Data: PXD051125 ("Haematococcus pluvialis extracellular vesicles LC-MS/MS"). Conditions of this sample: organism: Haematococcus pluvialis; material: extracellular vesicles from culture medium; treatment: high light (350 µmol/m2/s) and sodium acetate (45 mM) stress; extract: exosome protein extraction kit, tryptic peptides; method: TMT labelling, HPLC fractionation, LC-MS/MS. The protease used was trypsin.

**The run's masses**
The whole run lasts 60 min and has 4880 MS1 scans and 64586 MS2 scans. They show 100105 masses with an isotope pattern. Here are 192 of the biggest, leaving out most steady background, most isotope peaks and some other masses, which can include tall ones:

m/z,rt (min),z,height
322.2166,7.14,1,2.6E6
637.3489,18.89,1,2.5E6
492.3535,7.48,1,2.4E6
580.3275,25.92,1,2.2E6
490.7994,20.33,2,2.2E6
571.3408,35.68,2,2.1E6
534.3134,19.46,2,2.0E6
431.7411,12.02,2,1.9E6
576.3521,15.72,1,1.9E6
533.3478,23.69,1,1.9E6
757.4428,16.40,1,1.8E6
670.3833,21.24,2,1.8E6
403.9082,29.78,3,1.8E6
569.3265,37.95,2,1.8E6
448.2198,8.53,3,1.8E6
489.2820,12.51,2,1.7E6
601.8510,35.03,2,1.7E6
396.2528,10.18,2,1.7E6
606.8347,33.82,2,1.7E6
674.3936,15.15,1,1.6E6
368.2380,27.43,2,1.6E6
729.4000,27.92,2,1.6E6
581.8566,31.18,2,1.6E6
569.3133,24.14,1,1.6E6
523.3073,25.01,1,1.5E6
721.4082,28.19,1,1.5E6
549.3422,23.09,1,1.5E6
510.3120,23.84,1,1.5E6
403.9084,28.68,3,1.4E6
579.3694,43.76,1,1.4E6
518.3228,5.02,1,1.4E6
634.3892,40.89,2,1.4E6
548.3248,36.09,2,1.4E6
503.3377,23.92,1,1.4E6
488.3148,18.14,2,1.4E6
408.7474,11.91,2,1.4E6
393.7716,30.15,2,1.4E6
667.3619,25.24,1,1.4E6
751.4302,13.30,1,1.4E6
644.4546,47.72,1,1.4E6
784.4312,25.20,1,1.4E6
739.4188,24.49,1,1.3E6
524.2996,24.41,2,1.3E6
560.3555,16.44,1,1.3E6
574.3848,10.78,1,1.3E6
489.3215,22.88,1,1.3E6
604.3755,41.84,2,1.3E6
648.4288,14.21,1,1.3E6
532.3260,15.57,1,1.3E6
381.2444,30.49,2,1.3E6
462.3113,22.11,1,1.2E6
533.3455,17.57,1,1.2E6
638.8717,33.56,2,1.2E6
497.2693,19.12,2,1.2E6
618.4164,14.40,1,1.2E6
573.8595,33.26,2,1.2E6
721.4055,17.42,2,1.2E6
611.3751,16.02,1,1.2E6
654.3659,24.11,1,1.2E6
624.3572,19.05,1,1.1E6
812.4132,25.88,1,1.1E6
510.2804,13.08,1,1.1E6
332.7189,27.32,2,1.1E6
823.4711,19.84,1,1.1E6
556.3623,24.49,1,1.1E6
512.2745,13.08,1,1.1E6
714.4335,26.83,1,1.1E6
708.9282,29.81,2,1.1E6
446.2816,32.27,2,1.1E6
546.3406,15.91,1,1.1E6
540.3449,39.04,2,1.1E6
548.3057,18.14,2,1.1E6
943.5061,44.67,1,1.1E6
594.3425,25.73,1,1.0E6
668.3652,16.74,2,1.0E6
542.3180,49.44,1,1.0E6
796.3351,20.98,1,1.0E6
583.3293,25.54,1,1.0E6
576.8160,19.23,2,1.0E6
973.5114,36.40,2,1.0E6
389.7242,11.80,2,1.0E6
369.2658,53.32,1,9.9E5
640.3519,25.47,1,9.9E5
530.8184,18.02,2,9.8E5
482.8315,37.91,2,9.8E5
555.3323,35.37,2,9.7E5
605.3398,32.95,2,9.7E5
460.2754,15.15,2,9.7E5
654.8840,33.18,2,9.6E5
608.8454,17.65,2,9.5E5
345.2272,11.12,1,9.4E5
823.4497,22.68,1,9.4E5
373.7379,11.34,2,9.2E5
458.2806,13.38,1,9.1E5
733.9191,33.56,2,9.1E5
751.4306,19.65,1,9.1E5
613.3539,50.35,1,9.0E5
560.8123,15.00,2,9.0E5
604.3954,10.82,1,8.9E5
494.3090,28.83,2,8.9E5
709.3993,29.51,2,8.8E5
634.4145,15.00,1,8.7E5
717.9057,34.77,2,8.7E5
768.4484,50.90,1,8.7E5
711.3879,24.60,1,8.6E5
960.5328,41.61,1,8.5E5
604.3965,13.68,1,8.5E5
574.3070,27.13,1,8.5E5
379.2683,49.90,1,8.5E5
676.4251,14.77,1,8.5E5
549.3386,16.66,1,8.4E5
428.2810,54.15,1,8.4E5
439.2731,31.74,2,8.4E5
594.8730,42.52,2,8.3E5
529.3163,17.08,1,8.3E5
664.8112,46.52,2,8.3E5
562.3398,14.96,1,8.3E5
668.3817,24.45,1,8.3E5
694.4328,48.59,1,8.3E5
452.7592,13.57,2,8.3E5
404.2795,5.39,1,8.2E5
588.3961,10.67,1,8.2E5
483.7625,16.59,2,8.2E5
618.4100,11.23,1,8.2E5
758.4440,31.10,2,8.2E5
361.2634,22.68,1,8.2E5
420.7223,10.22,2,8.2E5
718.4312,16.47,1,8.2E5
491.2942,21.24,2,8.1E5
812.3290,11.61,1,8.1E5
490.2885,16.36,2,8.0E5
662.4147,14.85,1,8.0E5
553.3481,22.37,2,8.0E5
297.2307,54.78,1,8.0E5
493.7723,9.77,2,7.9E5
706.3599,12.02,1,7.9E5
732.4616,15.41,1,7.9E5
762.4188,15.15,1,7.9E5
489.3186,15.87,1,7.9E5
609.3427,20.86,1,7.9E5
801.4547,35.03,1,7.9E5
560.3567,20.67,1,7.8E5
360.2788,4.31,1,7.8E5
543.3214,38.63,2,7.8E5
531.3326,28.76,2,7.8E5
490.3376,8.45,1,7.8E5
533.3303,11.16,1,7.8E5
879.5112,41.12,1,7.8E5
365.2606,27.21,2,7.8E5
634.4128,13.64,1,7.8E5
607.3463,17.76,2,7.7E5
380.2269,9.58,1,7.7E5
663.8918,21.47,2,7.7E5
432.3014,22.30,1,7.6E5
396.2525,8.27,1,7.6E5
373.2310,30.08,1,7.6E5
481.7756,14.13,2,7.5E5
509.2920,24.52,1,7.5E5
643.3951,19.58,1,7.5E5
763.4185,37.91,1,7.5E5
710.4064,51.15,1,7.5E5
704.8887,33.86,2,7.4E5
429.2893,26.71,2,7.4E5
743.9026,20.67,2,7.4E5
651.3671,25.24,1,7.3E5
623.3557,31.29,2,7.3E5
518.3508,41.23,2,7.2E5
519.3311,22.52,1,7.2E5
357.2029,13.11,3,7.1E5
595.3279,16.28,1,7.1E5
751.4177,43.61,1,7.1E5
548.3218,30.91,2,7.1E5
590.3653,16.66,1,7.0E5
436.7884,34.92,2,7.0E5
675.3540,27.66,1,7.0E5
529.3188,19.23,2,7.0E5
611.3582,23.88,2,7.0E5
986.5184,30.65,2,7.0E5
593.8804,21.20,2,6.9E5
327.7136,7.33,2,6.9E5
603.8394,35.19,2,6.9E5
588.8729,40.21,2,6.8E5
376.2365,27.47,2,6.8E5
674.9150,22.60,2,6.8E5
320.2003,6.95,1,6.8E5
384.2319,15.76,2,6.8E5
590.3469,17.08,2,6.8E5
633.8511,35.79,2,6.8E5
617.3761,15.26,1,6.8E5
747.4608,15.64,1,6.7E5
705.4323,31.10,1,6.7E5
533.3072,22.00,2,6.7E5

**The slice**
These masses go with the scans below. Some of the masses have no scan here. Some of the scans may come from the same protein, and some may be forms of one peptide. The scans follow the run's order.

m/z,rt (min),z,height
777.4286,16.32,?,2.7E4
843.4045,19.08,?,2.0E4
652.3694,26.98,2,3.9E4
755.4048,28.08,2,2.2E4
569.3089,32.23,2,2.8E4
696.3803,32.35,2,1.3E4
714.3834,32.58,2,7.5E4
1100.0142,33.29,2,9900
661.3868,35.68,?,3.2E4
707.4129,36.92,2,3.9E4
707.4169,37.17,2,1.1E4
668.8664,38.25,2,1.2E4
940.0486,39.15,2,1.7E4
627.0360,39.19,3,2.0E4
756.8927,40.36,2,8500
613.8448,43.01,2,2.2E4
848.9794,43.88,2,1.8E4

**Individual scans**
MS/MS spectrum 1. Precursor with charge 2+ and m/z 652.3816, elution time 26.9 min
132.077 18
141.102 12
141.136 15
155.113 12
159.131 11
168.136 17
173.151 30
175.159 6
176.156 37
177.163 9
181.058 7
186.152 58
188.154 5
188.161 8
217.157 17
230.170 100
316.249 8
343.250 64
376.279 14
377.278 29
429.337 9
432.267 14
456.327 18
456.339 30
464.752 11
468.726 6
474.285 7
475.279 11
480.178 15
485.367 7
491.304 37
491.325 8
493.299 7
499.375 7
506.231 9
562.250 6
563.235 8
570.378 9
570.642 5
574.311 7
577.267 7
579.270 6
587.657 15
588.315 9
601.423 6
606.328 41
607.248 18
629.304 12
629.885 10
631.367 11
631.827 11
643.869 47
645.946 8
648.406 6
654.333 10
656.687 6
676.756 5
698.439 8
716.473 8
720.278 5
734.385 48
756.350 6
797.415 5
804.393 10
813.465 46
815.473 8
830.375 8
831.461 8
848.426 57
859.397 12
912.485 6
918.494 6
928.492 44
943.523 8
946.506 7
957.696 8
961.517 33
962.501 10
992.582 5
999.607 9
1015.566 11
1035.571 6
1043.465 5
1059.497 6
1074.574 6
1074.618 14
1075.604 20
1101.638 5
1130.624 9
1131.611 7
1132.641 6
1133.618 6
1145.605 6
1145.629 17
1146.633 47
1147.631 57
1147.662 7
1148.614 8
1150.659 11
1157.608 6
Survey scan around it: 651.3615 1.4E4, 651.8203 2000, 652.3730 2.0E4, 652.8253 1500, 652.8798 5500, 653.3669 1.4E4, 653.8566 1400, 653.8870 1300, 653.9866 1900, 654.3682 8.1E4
Assigned peaks: 230.170 tag ion | 343.250 b1 | 376.279 y1 | 456.339 b2 | 474.285 y2-NH3 | 491.304 y2 | 570.378 b3 | 588.315 y3-H2O | 606.328 y3 | 643.869 prec-NH3^2 | 698.439 b4 | 734.385 y4 | 813.465 b5 | 848.426 y5 | 928.492 b6 | 943.523 y6-H2O | 961.517 y6
Leading candidate: [TMT6plex]-LINQDDK[TMT6plex], 0.99

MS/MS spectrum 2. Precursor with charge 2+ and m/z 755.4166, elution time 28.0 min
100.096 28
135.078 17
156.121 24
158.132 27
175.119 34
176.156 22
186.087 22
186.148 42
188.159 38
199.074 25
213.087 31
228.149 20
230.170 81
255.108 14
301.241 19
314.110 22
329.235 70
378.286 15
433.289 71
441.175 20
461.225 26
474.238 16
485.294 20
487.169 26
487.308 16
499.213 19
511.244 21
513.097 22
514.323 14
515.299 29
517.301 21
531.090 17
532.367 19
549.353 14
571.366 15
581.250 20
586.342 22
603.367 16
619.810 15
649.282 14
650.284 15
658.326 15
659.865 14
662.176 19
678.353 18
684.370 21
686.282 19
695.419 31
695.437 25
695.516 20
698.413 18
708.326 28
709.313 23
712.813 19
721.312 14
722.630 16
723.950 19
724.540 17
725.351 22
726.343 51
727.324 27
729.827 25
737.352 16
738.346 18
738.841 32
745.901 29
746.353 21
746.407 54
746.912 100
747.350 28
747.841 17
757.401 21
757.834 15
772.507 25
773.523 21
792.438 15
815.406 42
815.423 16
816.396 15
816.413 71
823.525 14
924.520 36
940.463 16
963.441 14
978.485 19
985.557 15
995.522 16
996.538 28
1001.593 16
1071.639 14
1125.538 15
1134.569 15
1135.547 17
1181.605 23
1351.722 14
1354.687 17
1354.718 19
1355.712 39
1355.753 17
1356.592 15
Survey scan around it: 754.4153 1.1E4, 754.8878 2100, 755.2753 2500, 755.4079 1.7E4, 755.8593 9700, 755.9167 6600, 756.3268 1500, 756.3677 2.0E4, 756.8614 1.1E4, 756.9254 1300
Assigned peaks: 230.170 tag ion | 301.241 a1 | 329.235 b1 | 433.289 y2 | 487.308 a3 | 515.299 b3 | 532.367 y3 | 586.342 b4 | 695.437 y4 | 746.407 prec-H2O^2 | 746.912 prec-NH3^2 | 792.438 y5-H2O | 815.406 b6 | 978.485 b7 | 995.522 y7 | 1134.569 b9 | 1181.605 y9
Leading candidate: [TMT6plex]-VGEANDYVGK[TMT6plex], 0.99

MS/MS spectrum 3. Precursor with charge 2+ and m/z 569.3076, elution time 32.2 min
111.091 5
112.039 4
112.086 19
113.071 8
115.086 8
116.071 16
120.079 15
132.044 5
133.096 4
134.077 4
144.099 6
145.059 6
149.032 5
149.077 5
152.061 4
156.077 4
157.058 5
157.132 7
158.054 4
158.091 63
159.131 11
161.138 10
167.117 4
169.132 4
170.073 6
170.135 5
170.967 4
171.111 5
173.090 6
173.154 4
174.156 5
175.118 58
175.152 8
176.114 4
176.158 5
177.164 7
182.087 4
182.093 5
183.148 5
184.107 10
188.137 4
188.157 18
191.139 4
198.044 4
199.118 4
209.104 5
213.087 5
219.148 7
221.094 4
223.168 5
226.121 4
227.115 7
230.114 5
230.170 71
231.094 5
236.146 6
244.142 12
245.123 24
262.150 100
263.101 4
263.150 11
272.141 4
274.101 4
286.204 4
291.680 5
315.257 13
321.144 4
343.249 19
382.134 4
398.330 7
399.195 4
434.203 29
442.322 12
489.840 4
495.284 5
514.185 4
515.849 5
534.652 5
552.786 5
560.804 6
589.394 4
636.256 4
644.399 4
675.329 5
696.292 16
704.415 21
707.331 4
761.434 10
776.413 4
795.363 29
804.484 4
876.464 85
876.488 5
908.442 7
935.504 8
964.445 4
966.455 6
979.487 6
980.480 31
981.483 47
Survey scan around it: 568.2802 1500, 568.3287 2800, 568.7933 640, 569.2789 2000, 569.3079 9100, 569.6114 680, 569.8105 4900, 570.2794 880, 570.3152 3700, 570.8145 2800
Assigned peaks: 112.086 imm(R-NH3) | 120.079 imm(F) | 158.091 y1-NH3 | 175.118 y1 | 230.170 tag ion | 244.142 y2-H2O | 245.123 y2-NH3 | 262.150 y2 | 263.101 int FD | 315.257 a1 | 343.249 b1 | 434.203 y4 | 442.322 b2 | 589.394 b3 | 696.292 y6 | 704.415 b4 | 761.434 b5 | 795.363 y7 | 876.464 b6
Leading candidate: [TMT6plex]-IVFDGDSR, 0.99

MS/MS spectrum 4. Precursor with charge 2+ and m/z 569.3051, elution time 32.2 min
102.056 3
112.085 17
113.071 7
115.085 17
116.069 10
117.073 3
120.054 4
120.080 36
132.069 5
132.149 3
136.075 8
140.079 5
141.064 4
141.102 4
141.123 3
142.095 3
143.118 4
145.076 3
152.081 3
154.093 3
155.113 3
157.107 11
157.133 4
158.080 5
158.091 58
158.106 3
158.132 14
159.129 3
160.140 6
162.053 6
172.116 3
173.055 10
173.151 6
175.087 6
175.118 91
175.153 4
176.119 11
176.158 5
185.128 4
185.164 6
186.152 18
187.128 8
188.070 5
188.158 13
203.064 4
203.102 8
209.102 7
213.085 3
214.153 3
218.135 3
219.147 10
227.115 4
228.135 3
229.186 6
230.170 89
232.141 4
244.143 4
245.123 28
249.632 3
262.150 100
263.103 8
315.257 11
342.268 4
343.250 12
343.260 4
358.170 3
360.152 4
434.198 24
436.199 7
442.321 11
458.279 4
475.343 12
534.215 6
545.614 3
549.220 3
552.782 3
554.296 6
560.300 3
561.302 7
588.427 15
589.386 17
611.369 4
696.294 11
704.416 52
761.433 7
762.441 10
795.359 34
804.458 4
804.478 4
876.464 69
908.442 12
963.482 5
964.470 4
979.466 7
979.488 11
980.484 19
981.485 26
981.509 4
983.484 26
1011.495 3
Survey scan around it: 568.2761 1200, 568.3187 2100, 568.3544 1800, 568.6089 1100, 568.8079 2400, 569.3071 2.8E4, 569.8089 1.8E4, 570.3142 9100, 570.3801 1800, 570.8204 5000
The same precursor as scan 3 and at about the same time. The peaks in common include scan 3's b4, b5, b6, y1, y2, y4, y6 and y7.
Assigned peaks: 112.085 imm(R-NH3) | 120.080 imm(F) | 157.107 y1-H2O | 158.091 y1-NH3 | 173.055 int DG | 175.118 y1 | 203.064 int DS | 230.170 tag ion | 244.143 y2-H2O | 245.123 y2-NH3 | 262.150 y2 | 263.103 int FD | 315.257 a1 | 343.250 b1 | 360.152 y3-NH3 | 434.198 y4 | 442.321 b2 | 549.220 y5 | 560.300 prec-H2O^2 | 589.386 b3 | 696.294 y6 | 704.416 b4 | 761.433 b5 | 795.359 y7 | 876.464 b6 | 963.482 b7
Leading candidate: [TMT6plex]-IVFDGDSR, 0.99

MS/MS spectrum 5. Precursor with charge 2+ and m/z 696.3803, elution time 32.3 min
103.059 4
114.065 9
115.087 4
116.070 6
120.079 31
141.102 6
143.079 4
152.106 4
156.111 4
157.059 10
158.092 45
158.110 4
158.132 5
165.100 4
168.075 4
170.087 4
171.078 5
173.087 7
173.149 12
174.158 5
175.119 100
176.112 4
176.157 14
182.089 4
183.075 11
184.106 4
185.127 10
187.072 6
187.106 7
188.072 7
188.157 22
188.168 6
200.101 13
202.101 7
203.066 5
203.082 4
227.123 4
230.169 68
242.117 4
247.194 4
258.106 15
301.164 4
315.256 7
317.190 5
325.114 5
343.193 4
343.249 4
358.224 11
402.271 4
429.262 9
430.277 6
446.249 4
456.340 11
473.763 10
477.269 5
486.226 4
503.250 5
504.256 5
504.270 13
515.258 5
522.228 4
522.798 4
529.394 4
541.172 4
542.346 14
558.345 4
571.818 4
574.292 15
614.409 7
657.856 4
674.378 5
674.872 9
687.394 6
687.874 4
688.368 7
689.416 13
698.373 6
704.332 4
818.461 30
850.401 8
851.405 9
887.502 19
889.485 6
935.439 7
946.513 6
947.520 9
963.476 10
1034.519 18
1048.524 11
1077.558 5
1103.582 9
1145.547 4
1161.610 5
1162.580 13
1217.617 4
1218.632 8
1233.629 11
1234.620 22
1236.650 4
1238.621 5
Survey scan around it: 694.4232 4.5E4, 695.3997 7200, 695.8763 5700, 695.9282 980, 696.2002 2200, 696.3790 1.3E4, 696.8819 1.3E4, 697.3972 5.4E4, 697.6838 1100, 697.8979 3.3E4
Assigned peaks: 120.079 imm(F) | 158.092 y1-NH3 | 175.119 y1 | 230.169 tag ion | 258.106 int EAG | 317.190 y3 | 358.224 b1 | 429.262 b2 | 486.226 y5-NH3 | 503.250 y5 | 542.346 b3 | 574.292 y6 | 687.874 prec-NH3^2 | 689.416 b4 | 818.461 b5 | 850.401 y8 | 889.485 b6 | 946.513 b7 | 963.476 y9 | 1034.519 y10 | 1217.617 b10
Leading candidate: [TMT6plex]-QALFEAGEAAR, 0.99

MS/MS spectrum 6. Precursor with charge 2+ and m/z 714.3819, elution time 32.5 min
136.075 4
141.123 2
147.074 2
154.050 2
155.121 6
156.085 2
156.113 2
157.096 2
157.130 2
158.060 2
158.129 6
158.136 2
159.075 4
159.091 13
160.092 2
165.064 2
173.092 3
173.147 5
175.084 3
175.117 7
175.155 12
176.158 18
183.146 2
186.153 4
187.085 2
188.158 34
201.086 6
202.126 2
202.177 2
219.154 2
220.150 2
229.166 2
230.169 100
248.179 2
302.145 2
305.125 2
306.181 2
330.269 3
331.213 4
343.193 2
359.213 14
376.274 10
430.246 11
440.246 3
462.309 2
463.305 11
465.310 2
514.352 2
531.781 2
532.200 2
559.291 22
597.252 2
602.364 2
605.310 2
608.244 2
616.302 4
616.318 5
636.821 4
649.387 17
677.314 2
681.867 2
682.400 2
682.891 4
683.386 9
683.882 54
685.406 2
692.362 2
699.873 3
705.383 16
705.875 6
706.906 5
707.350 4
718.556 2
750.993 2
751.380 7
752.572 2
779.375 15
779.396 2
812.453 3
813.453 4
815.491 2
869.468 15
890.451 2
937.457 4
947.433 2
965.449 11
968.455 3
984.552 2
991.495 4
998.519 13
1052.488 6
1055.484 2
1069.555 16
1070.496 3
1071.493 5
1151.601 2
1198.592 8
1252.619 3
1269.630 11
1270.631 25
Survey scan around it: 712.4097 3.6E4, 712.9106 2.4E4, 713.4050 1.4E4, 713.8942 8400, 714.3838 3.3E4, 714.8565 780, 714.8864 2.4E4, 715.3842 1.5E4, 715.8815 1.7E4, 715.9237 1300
Assigned peaks: 136.075 imm(Y) | 159.091 imm(W) | 230.169 tag ion | 331.213 a1 | 359.213 b1 | 376.274 y1 | 430.246 b2 | 463.305 y2 | 559.291 b3 | 616.318 b4 | 649.387 y3 | 705.383 prec-H2O^2 | 705.875 prec-NH3^2 | 751.380 a5 | 779.375 b5 | 812.453 y4 | 869.468 y5 | 937.457 a6 | 947.433 b6-H2O | 965.449 b6 | 998.519 y6 | 1052.488 b7 | 1069.555 y7
Leading candidate: [TMT6plex]-EAEGYWSK[TMT6plex], 0.99

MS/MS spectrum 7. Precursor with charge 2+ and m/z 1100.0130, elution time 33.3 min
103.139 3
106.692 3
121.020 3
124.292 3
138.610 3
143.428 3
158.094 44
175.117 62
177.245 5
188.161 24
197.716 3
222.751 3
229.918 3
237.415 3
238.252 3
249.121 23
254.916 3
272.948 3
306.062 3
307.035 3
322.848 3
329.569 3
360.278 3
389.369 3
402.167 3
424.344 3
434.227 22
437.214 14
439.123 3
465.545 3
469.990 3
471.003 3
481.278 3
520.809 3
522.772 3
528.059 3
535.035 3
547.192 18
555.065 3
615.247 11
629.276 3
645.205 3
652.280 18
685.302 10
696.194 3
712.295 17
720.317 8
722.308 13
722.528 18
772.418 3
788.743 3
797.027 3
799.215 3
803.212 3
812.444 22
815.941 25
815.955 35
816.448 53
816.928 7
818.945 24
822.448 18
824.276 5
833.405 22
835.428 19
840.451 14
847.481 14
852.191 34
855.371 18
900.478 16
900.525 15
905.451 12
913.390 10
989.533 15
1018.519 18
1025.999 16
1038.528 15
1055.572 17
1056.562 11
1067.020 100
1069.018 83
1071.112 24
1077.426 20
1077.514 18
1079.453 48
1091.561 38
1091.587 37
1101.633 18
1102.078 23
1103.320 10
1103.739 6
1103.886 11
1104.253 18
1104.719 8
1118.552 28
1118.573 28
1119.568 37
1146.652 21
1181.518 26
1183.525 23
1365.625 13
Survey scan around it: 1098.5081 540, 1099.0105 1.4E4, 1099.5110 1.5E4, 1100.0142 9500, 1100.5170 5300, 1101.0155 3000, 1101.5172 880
Assigned peaks: none made
Leading candidate: none found

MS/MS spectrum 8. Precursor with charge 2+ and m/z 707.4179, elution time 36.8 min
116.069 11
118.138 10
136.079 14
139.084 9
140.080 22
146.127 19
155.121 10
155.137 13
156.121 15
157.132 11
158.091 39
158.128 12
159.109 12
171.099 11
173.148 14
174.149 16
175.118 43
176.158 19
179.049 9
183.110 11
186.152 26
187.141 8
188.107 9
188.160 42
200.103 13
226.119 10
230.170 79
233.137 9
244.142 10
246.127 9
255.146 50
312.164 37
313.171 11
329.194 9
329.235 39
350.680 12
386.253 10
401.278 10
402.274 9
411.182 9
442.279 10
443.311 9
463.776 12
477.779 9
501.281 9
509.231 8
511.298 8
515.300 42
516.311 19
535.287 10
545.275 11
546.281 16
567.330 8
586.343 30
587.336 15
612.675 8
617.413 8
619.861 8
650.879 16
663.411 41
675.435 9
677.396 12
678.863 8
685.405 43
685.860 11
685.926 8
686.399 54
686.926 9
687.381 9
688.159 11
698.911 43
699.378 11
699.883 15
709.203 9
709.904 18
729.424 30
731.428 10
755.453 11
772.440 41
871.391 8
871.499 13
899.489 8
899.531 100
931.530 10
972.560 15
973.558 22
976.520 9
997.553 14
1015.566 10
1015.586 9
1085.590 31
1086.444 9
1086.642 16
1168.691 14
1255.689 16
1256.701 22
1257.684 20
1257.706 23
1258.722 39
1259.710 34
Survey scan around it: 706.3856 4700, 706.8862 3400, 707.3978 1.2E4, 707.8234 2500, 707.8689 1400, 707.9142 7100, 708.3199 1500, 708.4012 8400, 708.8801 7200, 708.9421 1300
Assigned peaks: 158.091 y1-NH3 | 175.118 y1 | 230.170 tag ion | 255.146 y2-NH3 | 312.164 y3-NH3 | 329.194 y3 | 329.235 b1 | 442.279 y4 | 515.300 b3 | 586.343 b4 | 685.405 b5 | 698.911 prec-NH3^2 | 729.424 y7 | 772.440 b6 | 871.499 b7 | 899.531 y9 | 972.560 b8 | 1085.590 y11
Leading candidate: [TMT6plex]-VADAVSVTLGPR, 0.99

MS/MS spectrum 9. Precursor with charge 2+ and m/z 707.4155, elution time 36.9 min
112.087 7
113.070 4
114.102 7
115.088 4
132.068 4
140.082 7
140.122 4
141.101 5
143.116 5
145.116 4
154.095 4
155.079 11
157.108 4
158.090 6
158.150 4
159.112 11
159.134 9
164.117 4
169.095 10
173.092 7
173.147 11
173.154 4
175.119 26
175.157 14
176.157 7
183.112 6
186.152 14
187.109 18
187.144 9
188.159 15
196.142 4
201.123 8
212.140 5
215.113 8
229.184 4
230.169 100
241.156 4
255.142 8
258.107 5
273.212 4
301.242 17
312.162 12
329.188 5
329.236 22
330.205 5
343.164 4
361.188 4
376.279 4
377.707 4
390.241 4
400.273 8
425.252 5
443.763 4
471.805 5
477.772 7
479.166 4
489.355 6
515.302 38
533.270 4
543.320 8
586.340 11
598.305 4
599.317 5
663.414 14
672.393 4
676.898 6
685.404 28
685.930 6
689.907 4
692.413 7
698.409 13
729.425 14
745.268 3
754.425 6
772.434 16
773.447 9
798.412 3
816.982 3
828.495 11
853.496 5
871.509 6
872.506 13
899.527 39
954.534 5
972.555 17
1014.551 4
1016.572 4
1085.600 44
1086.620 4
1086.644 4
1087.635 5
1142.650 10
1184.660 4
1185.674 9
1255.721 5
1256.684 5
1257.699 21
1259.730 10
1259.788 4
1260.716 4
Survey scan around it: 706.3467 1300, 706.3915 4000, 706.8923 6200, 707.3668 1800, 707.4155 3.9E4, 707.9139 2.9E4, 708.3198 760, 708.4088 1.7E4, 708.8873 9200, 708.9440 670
The same precursor as scan 8 and at about the same time. Shared peaks include that scan's b6, b7, b8, y1, y3, y7, y9 and y11.
Assigned peaks: 112.087 imm(R-NH3) | 155.079 int GP | 157.108 y1-H2O | 158.090 y1-NH3 | 159.112 int VS-CO | 169.095 int VS-H2O | 175.119 y1 | 183.112 int VT-H2O | 187.109 int VS | 201.123 int VT | 230.169 tag ion | 255.142 y2-NH3 | 258.107 int ADA | 301.242 a1 | 312.162 y3-NH3 | 329.188 y3 | 329.236 b1 | 400.273 b2 | 425.252 y4-NH3 | 515.302 b3 | 543.320 y5 | 586.340 b4 | 685.404 b5 | 698.409 prec-H2O^2 | 729.425 y7 | 754.425 b6-H2O | 772.434 b6 | 828.495 y8 | 853.496 b7-H2O | 871.509 b7 | 899.527 y9 | 954.534 b8-H2O | 972.555 b8 | 1014.551 y10 | 1085.600 y11 | 1142.650 b10
Leading candidate: [TMT6plex]-VADAVSVTLGPR, 0.99

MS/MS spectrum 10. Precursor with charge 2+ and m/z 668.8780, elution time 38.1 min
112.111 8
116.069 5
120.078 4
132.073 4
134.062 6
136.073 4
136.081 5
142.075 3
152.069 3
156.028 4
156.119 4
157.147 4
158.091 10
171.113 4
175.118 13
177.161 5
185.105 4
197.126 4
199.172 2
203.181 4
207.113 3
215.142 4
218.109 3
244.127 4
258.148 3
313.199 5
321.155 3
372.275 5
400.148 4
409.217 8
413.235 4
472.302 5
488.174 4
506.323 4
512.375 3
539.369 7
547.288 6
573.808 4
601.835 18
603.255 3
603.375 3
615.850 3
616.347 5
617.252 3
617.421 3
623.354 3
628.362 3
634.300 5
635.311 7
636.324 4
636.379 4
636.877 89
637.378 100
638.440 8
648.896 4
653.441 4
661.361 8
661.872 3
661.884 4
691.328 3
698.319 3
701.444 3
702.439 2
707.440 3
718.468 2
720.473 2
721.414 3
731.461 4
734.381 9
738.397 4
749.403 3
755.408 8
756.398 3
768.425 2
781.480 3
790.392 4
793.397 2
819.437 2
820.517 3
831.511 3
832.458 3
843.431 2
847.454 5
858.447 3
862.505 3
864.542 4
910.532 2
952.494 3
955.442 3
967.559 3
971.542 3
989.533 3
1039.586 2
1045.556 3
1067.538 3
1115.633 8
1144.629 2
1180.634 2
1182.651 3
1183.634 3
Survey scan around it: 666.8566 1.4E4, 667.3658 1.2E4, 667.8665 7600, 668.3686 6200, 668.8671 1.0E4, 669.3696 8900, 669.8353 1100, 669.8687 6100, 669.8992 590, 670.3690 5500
Assigned peaks: 136.073 imm(Y) | 158.091 y1-NH3 | 175.118 y1 | 321.155 y2-NH3 | 409.217 y3 | 539.369 b3-CH4SO | 603.375 b3 | 635.311 y5 | 636.877 prec-CH4SO^2 | 637.378 prec-CH4SO^2 M+1 | 638.440 b4-CH4SO | 702.439 b4 | 734.381 y6 | 781.480 b5-H2O | 1144.629 b8-H2O
Leading candidate: [TMT6plex]-M[Oxidation]LLVPEAYR, 0.65

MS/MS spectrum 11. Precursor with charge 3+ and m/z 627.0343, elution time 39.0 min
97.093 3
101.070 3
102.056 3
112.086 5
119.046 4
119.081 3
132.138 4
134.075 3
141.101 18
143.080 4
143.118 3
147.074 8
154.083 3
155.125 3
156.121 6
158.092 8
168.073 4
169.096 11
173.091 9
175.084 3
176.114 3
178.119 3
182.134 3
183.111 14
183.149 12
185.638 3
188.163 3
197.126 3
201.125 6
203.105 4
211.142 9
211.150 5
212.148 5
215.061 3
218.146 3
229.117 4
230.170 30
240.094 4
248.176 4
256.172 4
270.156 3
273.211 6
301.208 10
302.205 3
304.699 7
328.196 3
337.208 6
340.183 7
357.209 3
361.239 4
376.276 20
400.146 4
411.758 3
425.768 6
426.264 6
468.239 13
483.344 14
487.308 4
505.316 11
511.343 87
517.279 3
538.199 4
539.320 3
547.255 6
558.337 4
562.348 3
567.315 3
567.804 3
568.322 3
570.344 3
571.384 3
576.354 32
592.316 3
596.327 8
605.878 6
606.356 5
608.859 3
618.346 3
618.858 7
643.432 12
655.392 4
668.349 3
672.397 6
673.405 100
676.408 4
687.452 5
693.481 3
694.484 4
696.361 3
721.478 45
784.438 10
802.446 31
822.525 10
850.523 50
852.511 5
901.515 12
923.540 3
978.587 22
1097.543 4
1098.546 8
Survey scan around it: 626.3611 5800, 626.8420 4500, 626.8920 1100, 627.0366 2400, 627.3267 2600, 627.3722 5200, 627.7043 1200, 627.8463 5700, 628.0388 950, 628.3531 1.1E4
Assigned peaks: 101.070 imm(Q) | 102.056 imm(E) | 141.101 int PA-CO | 169.096 int PA | 183.149 int PI-CO | 201.125 int VE-CO | 211.142 int PI | 229.117 int VE | 230.170 tag ion | 273.211 a1 | 301.208 b1 | 328.196 y4-H2O^2 | 337.208 y4^2 | 340.183 int PLE | 376.276 y1 | 483.344 a3 | 487.308 y2-H2O | 505.316 y2 | 511.343 b3 | 558.337 y3-H2O | 567.315 int PLEQV | 576.354 y3 | 655.392 y4-H2O | 673.405 y4 | 693.481 a5 | 721.478 b5 | 784.438 y5-H2O | 802.446 y5 | 822.525 a6 | 850.523 b6 | 901.515 y6 | 978.587 b7
Leading candidate: [TMT6plex]-APIPLEQVEPAEK[TMT6plex], 0.99

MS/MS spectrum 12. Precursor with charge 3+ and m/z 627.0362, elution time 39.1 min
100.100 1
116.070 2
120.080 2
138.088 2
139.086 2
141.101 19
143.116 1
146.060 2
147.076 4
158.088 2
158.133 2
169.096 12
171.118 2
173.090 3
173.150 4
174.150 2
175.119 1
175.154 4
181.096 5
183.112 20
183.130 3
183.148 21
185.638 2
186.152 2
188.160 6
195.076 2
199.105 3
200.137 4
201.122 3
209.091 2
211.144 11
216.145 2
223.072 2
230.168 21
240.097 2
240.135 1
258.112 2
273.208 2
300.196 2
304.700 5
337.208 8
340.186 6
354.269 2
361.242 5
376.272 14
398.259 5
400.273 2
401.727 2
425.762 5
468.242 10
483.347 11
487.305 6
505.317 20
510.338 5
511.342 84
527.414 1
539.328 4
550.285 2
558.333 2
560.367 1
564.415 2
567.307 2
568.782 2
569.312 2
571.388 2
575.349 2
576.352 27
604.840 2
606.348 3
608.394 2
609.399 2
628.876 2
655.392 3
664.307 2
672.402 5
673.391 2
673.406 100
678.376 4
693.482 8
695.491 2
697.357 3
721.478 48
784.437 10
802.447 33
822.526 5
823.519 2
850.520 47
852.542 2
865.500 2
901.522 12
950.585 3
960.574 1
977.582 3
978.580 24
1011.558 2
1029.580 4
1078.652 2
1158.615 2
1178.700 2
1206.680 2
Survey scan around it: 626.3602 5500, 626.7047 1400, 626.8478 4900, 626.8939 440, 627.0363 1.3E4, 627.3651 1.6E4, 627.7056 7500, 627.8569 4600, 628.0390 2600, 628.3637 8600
Same precursor as scan 11 and at about the same time. Recurring here: that scan's b7, y1, y2, y3, y4, y4^2, y5 and y6.
Assigned peaks: 141.101 int PA-CO | 169.096 int PA | 183.148 int PI-CO | 211.144 int PI | 230.168 tag ion | 273.208 a1 | 337.208 y4^2 | 340.186 int PLE | 376.272 y1 | 398.259 b2 | 401.727 y5^2 | 468.242 int PLEQ | 483.347 a3 | 487.305 y2-H2O | 505.317 y2 | 511.342 b3 | 576.352 y3 | 608.394 b4 | 655.392 y4-H2O | 673.406 y4 | 678.376 int PIPLEQ | 693.482 a5 | 721.478 b5 | 784.437 y5-H2O | 802.447 y5 | 822.526 a6 | 850.520 b6 | 901.522 y6 | 950.585 a7 | 960.574 b7-H2O | 978.580 b7 | 1011.558 y7-H2O | 1029.580 y7 | 1158.615 y8 | 1178.700 a9 | 1206.680 b9
Leading candidate: [TMT6plex]-APIPLEQVEPAEK[TMT6plex], 0.99

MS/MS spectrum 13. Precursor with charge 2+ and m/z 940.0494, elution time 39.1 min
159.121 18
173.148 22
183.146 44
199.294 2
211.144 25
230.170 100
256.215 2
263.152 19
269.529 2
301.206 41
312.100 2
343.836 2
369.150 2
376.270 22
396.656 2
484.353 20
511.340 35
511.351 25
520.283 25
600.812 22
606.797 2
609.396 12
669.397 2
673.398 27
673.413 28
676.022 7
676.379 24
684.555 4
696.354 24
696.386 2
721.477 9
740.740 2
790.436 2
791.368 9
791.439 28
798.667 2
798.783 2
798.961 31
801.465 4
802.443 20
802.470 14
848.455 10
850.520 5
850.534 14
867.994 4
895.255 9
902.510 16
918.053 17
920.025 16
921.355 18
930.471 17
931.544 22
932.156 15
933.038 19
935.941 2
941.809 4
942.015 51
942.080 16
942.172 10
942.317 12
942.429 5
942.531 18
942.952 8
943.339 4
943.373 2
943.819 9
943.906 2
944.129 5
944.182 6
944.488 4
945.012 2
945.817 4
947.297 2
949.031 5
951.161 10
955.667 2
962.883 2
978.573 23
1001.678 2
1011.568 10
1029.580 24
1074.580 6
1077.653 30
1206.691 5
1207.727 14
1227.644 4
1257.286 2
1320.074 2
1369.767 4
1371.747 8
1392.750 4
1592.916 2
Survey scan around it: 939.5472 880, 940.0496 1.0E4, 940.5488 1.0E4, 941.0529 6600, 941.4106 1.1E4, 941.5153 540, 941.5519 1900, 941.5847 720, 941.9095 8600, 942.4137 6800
The same neutral mass as scan 12, in a different charge state and at about the same time. Recurring here: scan 12's b5, b6, b7, b9, y1, y4, y5 and y7.
Assigned peaks: 230.170 tag ion | 301.206 b1 | 376.270 y1 | 511.340 b3 | 673.413 y4 | 676.379 y10-NH3^2 | 696.354 int PLEQVE | 721.477 b5 | 802.443 y5 | 850.520 b6 | 931.544 prec-NH3^2 | 978.573 b7 | 1011.568 y7-H2O | 1029.580 y7 | 1077.653 b8 | 1206.691 b9
Leading candidate: [TMT6plex]-APIPLEQVEPAEK[TMT6plex], 0.99

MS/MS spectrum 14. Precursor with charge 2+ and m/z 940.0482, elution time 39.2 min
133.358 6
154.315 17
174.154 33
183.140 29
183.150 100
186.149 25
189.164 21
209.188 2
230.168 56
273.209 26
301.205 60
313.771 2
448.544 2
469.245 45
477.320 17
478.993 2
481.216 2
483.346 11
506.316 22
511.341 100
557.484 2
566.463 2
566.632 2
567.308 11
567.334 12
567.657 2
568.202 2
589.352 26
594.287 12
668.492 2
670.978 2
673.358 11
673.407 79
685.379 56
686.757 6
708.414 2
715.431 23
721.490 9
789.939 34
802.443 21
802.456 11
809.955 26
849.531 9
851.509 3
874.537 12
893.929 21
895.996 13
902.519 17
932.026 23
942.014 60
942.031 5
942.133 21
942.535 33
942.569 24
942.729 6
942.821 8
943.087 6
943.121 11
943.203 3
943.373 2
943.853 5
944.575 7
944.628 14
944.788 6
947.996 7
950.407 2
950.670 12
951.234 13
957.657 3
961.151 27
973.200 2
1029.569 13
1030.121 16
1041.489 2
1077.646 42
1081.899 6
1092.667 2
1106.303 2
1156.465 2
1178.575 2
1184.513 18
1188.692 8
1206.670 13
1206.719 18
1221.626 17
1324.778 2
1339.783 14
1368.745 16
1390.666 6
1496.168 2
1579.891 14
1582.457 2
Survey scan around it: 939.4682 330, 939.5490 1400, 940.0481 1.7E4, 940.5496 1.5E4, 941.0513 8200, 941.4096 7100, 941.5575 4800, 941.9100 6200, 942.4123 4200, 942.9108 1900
Same neutral mass as scan 11, at another charge and at about the same time. Recurring here: that scan's b1, b3, b5, y4 and y5.
Assigned peaks: 230.168 tag ion | 273.209 a1 | 301.205 b1 | 483.346 a3 | 511.341 b3 | 567.308 int PLEQV | 673.407 y4 | 721.490 b5 | 789.939 y12^2 | 802.456 y5 | 1029.569 y7 | 1077.646 b8 | 1188.692 b9-H2O | 1206.670 b9 | 1368.745 y10
Leading candidate: [TMT6plex]-APIPLEQVEPAEK[TMT6plex], 0.95

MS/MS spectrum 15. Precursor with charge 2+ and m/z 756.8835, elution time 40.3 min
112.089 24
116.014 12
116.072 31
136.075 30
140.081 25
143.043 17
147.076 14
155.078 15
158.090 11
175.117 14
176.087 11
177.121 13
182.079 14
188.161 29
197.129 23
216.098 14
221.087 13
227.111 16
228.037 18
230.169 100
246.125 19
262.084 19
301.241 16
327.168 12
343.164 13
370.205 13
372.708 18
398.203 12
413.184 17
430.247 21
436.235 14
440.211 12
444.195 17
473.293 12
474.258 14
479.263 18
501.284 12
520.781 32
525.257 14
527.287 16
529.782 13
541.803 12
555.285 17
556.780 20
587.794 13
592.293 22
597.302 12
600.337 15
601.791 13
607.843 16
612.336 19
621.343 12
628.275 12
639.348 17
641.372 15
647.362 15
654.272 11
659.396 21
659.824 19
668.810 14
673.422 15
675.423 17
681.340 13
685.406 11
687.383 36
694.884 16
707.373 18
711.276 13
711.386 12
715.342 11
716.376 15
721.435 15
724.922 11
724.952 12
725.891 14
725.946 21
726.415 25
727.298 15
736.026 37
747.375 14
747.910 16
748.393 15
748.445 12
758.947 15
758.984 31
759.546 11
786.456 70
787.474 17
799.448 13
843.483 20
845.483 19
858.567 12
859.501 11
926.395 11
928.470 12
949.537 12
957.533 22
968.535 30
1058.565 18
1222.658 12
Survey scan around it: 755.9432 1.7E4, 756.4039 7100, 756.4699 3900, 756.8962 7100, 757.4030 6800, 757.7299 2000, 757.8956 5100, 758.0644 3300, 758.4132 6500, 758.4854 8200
Assigned peaks: 136.075 imm(Y) | 182.079 y1 | 230.169 tag ion | 430.247 b2 | 473.293 a3 | 501.284 b3 | 687.383 b5 | 727.298 y6 | 786.456 b6 | 843.483 b7 | 957.533 b8 | 1058.565 b9
Leading candidate: [TMT6plex]-EAASVVGNTC[Carbamidomethyl]LY, 0.99

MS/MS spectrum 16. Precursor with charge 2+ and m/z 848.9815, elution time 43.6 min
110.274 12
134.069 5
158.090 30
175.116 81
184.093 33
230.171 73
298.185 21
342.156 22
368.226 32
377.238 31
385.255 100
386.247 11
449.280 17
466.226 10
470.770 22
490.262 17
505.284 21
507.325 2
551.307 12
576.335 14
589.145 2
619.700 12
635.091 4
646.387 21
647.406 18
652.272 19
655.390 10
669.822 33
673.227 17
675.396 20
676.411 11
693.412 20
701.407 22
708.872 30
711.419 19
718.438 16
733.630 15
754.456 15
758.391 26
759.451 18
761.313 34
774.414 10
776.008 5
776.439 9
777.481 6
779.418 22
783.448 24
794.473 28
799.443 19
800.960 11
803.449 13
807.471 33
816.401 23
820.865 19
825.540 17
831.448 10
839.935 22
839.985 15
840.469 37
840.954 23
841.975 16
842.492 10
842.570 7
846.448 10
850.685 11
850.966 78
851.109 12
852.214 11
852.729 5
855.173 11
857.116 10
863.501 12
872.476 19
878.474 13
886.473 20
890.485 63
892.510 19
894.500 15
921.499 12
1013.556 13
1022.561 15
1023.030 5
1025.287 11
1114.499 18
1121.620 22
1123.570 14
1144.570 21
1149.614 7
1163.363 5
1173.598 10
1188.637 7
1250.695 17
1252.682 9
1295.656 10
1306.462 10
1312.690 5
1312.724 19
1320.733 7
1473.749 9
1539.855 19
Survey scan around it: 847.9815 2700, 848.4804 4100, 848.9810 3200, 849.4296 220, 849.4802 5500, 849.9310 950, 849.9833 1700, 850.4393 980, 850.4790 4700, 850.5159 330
Assigned peaks: 158.090 y1-NH3 | 175.116 y1 | 230.171 tag ion | 368.226 y3-NH3 | 377.238 b1 | 385.255 y3 | 576.335 b3 | 647.406 a4 | 675.396 b4 | 776.439 b5 | 807.471 y7 | 839.985 prec-H2O^2 | 840.469 prec-NH3^2 | 872.476 b6-H2O | 890.485 b6 | 921.499 y8 | 1022.561 y9 | 1121.620 y10 | 1312.724 b10 | 1320.733 y12
Leading candidate: [TMT6plex]-FAQVTNPPIDPLR, 0.99

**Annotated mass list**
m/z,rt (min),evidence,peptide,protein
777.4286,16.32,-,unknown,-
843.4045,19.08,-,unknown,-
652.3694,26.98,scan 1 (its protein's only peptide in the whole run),[TMT6plex]-LINQDDK[TMT6plex],Dynein heavy chain AAA module D4 domain-containing protein (A0A699Y6T2) (rests on one peptide)
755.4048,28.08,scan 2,[TMT6plex]-VGEANDYVGK[TMT6plex],glutamate synthase (ferredoxin) (A0A2K9RG53)
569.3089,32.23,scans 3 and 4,[TMT6plex]-IVFDGDSR,"RuBisCO large subunit-binding protein subunit alpha, chloroplastic (A0A6A0A079)"
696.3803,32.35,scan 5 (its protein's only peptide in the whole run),[TMT6plex]-QALFEAGEAAR,Uncharacterized protein (A0A699ZQN1) (rests on one peptide)
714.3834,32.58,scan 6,[TMT6plex]-EAEGYWSK[TMT6plex],glutamate synthase (ferredoxin) (A0A2K9RG53)
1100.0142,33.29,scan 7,unknown,-
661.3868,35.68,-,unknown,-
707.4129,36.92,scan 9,[TMT6plex]-VADAVSVTLGPR,"RuBisCO large subunit-binding protein subunit alpha, chloroplastic (A0A6A0A079)"
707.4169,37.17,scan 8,[TMT6plex]-VADAVSVTLGPR,"RuBisCO large subunit-binding protein subunit alpha, chloroplastic (A0A6A0A079)"
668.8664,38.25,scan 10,[TMT6plex]-M[Oxidation]LLVPEAYR (uncertain),"glutamate synthase (ferredoxin) (A0A2K9RG53), if the peptide is right"
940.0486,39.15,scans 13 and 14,[TMT6plex]-APIPLEQVEPAEK[TMT6plex],glutamate synthase (ferredoxin) (A0A2K9RG53)
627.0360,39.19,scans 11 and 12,[TMT6plex]-APIPLEQVEPAEK[TMT6plex],glutamate synthase (ferredoxin) (A0A2K9RG53)
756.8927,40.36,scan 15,[TMT6plex]-EAASVVGNTC[Carbamidomethyl]LY,glutamate synthase (ferredoxin) (A0A2K9RG53)
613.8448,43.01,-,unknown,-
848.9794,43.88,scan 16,[TMT6plex]-FAQVTNPPIDPLR,glutamate synthase (ferredoxin) (A0A2K9RG53)

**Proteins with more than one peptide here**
- Scans 2, 6, 11, 12, 13, 14, 15 and 16: 5 peptides of glutamate synthase (ferredoxin) (A0A2K9RG53, Haematococcus lacustris). These scans cover residues 616-628, 880-887, 965-977, 1438-1447 and 1467-1478 of its 1637 residues. Scan 10 may belong here too.
- Scans 3, 4, 8 and 9: 2 peptides of RuBisCO large subunit-binding protein subunit alpha, chloroplastic (HaLaN_25498, A0A6A0A079, Haematococcus lacustris). These scans cover residues 10-17 and 27-38 of its 83 residues.